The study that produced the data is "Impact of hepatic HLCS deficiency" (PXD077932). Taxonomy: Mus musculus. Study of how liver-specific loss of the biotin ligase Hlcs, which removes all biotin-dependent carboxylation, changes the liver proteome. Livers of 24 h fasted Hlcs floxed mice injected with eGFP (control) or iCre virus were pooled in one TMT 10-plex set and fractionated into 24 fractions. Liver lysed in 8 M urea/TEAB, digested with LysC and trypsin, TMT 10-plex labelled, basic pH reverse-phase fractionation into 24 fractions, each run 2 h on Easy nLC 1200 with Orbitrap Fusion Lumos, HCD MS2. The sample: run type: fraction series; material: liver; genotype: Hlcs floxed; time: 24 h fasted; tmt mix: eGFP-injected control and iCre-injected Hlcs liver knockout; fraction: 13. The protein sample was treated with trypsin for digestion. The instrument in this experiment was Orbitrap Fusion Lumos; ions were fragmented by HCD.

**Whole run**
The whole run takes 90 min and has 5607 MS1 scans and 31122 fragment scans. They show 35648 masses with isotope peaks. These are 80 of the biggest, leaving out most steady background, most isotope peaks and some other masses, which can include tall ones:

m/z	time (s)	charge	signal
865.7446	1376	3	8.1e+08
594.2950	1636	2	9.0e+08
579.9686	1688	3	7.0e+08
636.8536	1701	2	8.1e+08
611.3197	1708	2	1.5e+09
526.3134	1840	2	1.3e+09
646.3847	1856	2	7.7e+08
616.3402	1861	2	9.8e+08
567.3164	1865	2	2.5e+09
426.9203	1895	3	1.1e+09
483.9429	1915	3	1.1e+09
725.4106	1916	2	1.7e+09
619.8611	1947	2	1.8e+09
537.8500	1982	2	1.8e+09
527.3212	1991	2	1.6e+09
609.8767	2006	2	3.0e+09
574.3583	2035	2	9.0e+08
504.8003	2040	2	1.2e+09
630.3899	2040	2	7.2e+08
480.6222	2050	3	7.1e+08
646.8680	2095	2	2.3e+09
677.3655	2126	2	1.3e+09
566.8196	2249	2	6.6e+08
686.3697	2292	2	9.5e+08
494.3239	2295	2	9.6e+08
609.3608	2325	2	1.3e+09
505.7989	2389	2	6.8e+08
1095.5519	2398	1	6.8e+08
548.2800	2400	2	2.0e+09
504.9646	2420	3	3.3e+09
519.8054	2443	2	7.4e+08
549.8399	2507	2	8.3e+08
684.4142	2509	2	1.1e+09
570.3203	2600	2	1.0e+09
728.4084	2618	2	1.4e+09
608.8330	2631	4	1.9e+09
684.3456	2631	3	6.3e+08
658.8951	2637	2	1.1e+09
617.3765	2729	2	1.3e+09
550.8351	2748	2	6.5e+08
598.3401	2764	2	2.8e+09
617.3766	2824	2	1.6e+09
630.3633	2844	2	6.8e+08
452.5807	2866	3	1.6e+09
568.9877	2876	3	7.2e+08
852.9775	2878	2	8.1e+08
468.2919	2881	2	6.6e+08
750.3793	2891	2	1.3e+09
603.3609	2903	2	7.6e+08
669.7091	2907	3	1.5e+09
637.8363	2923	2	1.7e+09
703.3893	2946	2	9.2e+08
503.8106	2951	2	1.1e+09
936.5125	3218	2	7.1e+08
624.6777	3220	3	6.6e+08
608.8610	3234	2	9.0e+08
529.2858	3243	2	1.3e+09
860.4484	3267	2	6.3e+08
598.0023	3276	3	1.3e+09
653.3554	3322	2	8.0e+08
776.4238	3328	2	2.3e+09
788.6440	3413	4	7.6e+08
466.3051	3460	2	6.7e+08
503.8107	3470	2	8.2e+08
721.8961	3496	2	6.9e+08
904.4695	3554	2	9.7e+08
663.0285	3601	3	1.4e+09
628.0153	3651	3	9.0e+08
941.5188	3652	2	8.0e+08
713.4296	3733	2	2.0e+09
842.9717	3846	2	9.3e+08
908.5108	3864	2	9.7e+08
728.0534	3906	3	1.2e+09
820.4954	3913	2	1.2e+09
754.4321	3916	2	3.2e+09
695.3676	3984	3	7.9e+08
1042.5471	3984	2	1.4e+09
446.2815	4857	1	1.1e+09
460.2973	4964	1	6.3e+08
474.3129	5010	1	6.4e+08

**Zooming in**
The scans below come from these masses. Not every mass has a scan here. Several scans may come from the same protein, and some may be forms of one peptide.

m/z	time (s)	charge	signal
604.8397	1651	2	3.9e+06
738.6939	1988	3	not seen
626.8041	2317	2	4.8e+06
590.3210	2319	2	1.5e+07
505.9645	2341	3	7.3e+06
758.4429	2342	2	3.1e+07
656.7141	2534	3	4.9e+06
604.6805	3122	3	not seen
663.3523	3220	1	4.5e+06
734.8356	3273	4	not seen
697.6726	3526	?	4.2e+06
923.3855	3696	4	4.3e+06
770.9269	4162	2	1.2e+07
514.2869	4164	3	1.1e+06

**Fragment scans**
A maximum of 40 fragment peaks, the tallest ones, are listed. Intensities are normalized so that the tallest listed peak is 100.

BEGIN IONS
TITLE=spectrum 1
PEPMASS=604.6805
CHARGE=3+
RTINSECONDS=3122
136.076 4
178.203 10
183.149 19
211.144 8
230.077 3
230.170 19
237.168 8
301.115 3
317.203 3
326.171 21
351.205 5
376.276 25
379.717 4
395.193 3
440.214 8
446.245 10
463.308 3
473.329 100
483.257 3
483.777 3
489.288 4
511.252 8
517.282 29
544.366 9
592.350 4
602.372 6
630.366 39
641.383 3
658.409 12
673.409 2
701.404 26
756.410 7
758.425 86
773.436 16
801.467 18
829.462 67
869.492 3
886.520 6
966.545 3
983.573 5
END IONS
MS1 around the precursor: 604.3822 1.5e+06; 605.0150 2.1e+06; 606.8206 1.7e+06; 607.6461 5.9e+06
ID: (+229.16)-SEALAGAPLDNAPK(+229.16) (99%)
Annotated peaks: 183.15 is int(PL-CO); 211.14 is int(PL); 230.08 is int(DN); 230.17 is cleaved tag; 237.17 is y2++; 301.12 is int(DNA); 317.20 is b1; 326.17 is int(PLD); 376.28 is y1; 440.21 is int(PLDN); 446.25 is b2; 473.33 is y2; 483.78 is y7-NH3++; 489.29 is a3; 511.25 is int(PLDNA); 517.28 is b3; 544.37 is y3; 602.37 is a4; 630.37 is b4; 641.38 is y4-NH3; 658.41 is y4; 673.41 is a5; 701.40 is b5; 756.41 is y5-NH3; 758.43 is b6; 773.44 is y5; 801.47 is a7; 829.46 is b7; 869.49 is y6-NH3; 886.52 is y6; 966.55 is y7-NH3; 983.57 is y7

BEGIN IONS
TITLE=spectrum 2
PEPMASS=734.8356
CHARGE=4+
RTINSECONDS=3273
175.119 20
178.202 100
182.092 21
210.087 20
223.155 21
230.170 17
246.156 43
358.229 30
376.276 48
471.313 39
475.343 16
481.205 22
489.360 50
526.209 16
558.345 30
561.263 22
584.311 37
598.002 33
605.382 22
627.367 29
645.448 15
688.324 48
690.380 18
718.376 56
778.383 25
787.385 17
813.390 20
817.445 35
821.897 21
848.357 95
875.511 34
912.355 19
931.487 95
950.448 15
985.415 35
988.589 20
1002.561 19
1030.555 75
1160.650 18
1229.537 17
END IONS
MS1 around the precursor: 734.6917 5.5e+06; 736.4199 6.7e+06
ID: (+229.16)-GAISC(+57.02)VNVHIC(+57.02)DSPFHC(+57.02)TM(+15.99)EEAR picked at isotope +1 (99%)
Annotated peaks: 175.12 is y1; 230.17 is cleaved tag; 246.16 is y2; 358.23 is b2; 471.31 is b3; 526.21 is int(HIC(+57.02)D); 558.35 is b4; 584.31 is b9++; 688.32 is y6-CH4SO; 690.38 is a5; 718.38 is b5; 778.38 is b12++; 813.39 is b13-NH3++; 817.45 is b6; 821.90 is b13++; 848.36 is y7-CH4SO; 912.36 is y7; 931.49 is b7; 985.42 is y8-CH4SO; 1002.56 is a8; 1030.56 is b8; 1229.54 is y10-CH4SO

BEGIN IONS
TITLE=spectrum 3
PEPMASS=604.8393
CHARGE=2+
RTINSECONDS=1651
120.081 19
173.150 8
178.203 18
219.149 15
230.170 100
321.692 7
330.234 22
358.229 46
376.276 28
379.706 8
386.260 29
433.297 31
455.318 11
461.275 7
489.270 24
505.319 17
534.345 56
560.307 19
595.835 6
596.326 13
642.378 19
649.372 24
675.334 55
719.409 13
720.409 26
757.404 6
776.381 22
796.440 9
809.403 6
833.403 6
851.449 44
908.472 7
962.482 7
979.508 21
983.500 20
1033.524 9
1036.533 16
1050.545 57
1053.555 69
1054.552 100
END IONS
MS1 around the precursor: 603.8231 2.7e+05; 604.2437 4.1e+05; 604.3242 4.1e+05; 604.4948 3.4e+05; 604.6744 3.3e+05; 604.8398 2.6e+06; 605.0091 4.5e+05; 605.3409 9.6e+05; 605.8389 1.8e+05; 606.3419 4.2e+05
ID: (+229.16)-QMADTGK(+229.16) (99%)
Annotated peaks: 230.17 is cleaved tag; 330.23 is a1; 358.23 is b1; 376.28 is y1; 433.30 is y2; 461.28 is a2; 489.27 is b2; 534.35 is y3; 560.31 is b3; 595.84 is precursor-H2O++; 596.33 is precursor-NH3++; 649.37 is y4; 675.33 is b4; 720.41 is y5; 776.38 is b5; 833.40 is b6; 851.45 is y6

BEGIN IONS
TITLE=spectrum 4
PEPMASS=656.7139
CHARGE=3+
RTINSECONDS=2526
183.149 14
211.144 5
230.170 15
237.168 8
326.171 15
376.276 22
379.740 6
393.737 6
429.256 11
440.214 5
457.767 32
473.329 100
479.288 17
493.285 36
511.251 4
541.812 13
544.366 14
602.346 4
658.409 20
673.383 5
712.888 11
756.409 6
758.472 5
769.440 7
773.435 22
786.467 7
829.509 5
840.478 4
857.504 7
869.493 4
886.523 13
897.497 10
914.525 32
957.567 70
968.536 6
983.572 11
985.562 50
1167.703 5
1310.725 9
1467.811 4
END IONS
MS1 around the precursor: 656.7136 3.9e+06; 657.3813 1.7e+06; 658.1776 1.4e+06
Relative to scan 1, this peptide measures about 156.10 Da heavier. Recurring here: scan 1's y1, y2, y2++, y3, y4, y5, y6 and y7. Moved by the same mass: scan 1's b2 to 602.35 (b3 here), b3 to 673.38 (b4 here), b4 to 786.47 (b5 here), b5 to 857.50 (b6 here), b6 to 914.53 (b7 here).
ID: (+229.16)-RSEALAGAPLDNAPK(+229.16) (99%)
Annotated peaks: 183.15 is int(PL-CO); 211.14 is int(PL); 230.17 is cleaved tag; 237.17 is y2++; 326.17 is int(PLD); 376.28 is y1; 393.74 is b5++; 429.26 is b6++; 440.21 is int(PLDN); 457.77 is b7++; 473.33 is y2; 493.29 is b8++; 511.25 is int(PLDNA); 541.81 is b9++; 544.37 is y3; 602.35 is b3; 658.41 is y4; 673.38 is b4; 712.89 is b12++; 756.41 is y5-NH3; 758.47 is a5; 769.44 is b5-NH3; 773.44 is y5; 786.47 is b5; 829.51 is a6; 840.48 is b6-NH3; 857.50 is b6; 869.49 is y6-NH3; 886.52 is y6; 897.50 is b7-NH3; 914.53 is b7; 957.57 is a8; 968.54 is b8-NH3; 983.57 is y7; 985.56 is b8; 1310.73 is b11

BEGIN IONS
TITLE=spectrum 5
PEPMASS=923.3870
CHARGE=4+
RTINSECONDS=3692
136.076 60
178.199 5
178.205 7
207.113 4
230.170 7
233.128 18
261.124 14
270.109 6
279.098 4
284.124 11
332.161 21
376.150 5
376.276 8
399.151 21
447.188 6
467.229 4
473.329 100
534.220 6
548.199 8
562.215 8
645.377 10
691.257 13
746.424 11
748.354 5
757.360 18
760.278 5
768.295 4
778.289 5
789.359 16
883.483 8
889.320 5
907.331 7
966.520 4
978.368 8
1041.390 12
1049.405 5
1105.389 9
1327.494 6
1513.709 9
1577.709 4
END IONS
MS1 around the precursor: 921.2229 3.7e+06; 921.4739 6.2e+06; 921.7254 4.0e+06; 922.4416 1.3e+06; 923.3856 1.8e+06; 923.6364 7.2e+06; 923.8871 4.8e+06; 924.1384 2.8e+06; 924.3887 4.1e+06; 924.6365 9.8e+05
ID: (+42.01)-SYPADDYESEAAYDPYAYPGDYDM(+15.99)HTGDPK(+229.16) (60%)
Annotated peaks: 136.08 is immonium Y; 230.17 is cleaved tag; 233.13 is int(YP-CO); 261.12 is int(YP); 270.11 is int(PGD); 279.10 is int(DY); 284.12 is int(PAD); 332.16 is int(YPA); 376.15 is int(YDP); 376.28 is y1; 399.15 is int(PADD); 447.19 is int(YPAD); 473.33 is y2; 548.20 is int(PGDYD); 562.22 is int(PADDY); 645.38 is y4; 691.26 is b6; 746.42 is y5; 757.36 is y12-CH4SO++; 789.36 is y12++; 883.48 is y6; 966.52 is y7-CH4SO; 1513.71 is y12-CH4SO; 1577.71 is y12

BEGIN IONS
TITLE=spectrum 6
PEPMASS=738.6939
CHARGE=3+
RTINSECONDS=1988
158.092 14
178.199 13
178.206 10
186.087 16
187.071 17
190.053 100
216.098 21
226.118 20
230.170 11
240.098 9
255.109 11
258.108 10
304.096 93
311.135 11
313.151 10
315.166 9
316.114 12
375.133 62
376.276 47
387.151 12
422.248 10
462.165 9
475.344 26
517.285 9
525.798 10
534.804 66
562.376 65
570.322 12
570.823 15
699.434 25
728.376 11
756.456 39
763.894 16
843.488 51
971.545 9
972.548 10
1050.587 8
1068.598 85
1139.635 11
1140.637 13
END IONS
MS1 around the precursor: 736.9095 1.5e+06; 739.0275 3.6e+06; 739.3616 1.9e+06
ID: (+42.01)-M(+15.99)NASQVAGEEAPQSGHSVK(+229.16) (99%)
Annotated peaks: 158.09 is int(NA-CO); 186.09 is int(NA); 187.07 is int(GE); 190.05 is b1; 216.10 is int(SQ); 226.12 is int(PQ); 230.17 is cleaved tag; 240.10 is b2-CH4SO; 258.11 is int(AGE); 304.10 is b2; 311.14 is b3-CH4SO; 313.15 is int(PQS); 315.17 is int(SQV); 316.11 is int(GEE); 375.13 is b3; 376.28 is y1; 387.15 is int(AGEE); 422.25 is y6++; 462.17 is b4; 475.34 is y2; 525.80 is y8-H2O++; 534.80 is y8++; 562.38 is y3; 570.32 is y9++; 570.82 is y9++ isotope; 699.43 is y4; 756.46 is y5; 843.49 is y6; 971.55 is y7; 972.55 is y7 isotope; 1050.59 is y8-H2O; 1068.60 is y8; 1139.64 is y9; 1140.64 is y9 isotope

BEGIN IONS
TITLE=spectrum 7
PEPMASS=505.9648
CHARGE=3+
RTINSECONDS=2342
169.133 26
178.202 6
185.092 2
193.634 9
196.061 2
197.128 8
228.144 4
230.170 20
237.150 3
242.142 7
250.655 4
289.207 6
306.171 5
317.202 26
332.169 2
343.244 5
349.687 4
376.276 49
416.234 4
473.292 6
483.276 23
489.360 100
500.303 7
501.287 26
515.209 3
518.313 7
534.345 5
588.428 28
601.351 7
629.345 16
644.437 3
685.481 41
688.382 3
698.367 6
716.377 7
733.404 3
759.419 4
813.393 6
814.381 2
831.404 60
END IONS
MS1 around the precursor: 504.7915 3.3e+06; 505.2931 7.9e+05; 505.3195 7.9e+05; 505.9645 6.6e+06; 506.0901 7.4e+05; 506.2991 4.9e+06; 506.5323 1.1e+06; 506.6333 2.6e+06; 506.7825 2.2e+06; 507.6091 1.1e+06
ID: (+229.16)-SPSQSDPVLK(+229.16) (99%)
Annotated peaks: 169.13 is int(PV-CO); 185.09 is int(PS); 197.13 is int(PV); 230.17 is cleaved tag; 289.21 is a1; 317.20 is b1; 343.24 is y4++; 376.28 is y1; 473.29 is a3; 483.28 is b3-H2O; 489.36 is y2; 501.29 is b3; 515.21 is int(PSQSD); 588.43 is y3; 601.35 is a4; 629.35 is b4; 685.48 is y4; 688.38 is a5; 698.37 is b5-H2O; 716.38 is b5; 813.39 is b6-H2O; 814.38 is b6-NH3; 831.40 is b6

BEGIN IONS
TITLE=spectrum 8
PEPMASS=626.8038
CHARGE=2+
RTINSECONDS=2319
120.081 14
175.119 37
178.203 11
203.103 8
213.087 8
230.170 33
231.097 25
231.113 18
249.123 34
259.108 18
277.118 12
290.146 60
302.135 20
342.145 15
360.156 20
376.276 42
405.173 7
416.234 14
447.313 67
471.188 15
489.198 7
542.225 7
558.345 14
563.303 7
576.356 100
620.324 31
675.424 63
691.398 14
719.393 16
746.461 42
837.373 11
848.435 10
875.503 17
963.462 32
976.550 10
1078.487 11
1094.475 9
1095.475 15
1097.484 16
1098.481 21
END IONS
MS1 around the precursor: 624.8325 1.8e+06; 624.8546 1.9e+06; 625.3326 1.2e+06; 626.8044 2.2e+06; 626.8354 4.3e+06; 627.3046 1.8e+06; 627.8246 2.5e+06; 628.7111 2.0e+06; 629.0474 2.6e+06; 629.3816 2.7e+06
ID: (+229.16)-GEFGVEDDR (99%)
Annotated peaks: 120.08 is immonium F; 175.12 is y1; 230.17 is cleaved tag; 290.15 is y2; 405.17 is y3; 416.23 is b2; 563.30 is b3; 620.32 is b4; 691.40 is a5; 719.39 is b5; 837.37 is y7; 848.44 is b6; 963.46 is b7; 1078.49 is b8

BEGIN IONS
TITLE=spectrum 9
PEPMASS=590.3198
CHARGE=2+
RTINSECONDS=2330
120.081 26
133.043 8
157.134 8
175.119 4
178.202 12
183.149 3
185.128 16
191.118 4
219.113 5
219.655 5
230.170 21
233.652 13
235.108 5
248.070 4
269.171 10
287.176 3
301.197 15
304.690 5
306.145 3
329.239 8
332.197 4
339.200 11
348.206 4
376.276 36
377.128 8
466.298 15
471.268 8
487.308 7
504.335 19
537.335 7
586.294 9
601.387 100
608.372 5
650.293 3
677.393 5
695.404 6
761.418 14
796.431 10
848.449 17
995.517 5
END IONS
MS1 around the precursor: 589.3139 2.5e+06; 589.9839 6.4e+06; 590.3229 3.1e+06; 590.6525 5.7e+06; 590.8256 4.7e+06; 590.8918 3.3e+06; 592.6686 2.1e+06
ID: IAFSC(+57.02)PQK(+229.16) (90%)
Annotated peaks: 120.08 is immonium F; 133.04 is immonium C(cam); 157.13 is a2; 185.13 is b2; 191.12 is int(AF-CO); 219.11 is int(AF); 230.17 is cleaved tag; 235.11 is int(FS); 248.07 is int(SC(+57.02)); 306.15 is int(AFS); 332.20 is b3; 376.28 is y1; 487.31 is y2-NH3; 504.34 is y2; 601.39 is y3; 761.42 is y4; 848.45 is y5; 995.52 is y6

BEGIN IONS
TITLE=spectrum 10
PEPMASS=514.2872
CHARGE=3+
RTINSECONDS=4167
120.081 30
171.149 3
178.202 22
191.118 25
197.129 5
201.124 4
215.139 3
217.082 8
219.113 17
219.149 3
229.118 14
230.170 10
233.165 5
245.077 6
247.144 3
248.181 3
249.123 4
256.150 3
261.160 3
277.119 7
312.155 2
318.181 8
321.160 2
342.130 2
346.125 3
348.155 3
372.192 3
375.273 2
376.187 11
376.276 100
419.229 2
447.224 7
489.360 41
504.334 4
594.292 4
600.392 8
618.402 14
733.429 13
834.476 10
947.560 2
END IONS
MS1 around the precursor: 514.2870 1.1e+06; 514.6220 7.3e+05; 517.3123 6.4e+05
ID: AFVEFLTDEIK(+229.16) (99%)
Annotated peaks: 120.08 is immonium F; 191.12 is a2; 197.13 is int(LT-H2O); 201.12 is int(VE-CO); 215.14 is int(LT); 217.08 is int(TD); 219.11 is b2; 219.15 is int(FV-CO); 229.12 is int(VE); 230.17 is cleaved tag; 233.17 is int(FL-CO); 245.08 is int(DE); 247.14 is int(FV); 249.12 is int(EF-CO); 261.16 is int(FL); 277.12 is int(EF); 318.18 is b3; 346.13 is int(TDE); 376.19 is int(FVE); 376.28 is y1; 419.23 is a4; 447.22 is b4; 489.36 is y2; 594.29 is b5; 600.39 is y3-H2O; 618.40 is y3; 733.43 is y4; 834.48 is y5; 947.56 is y6

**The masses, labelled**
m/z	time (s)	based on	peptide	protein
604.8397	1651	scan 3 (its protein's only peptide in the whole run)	(+229.16)-QMADTGK(+229.16)	Hnrnpu (rests on one peptide)
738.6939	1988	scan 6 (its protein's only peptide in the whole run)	(+42.01)-M(+15.99)NASQVAGEEAPQSGHSVK(+229.16)	Rhod (rests on one peptide)
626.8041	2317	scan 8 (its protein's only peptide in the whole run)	(+229.16)-GEFGVEDDR	Gcc1 (rests on one peptide)
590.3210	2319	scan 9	IAFSC(+57.02)PQK(+229.16)	Glod4
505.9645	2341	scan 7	(+229.16)-SPSQSDPVLK(+229.16)	Glod4
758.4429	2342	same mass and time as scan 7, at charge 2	(+229.16)-SPSQSDPVLK(+229.16)	Glod4
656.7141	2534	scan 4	(+229.16)-RSEALAGAPLDNAPK(+229.16)	Mrpl12
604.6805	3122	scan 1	(+229.16)-SEALAGAPLDNAPK(+229.16)	Mrpl12
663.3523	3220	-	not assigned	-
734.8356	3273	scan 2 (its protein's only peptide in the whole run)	(+229.16)-GAISC(+57.02)VNVHIC(+57.02)DSPFHC(+57.02)TM(+15.99)EEAR picked at isotope +1	Ppa2 (rests on one peptide)
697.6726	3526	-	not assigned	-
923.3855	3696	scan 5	(+42.01)-SYPADDYESEAAYDPYAYPGDYDM(+15.99)HTGDPK(+229.16) (uncertain)	Eif3l, if the peptide is right
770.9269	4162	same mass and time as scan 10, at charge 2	AFVEFLTDEIK(+229.16)	C1qbp
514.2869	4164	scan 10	AFVEFLTDEIK(+229.16)	C1qbp

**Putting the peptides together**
- Scans 1 and 4: 2 peptides of Large ribosomal subunit protein bL12m (Mrpl12, Q9DB15). These scans cover residues 45-59 of its 201 residues.
- Scans 7 and 9: 2 peptides of Glyoxalase domain-containing protein 4 (Glod4, Q9CPV4). These scans cover residues 131-140 and 202-209 of its 298 residues.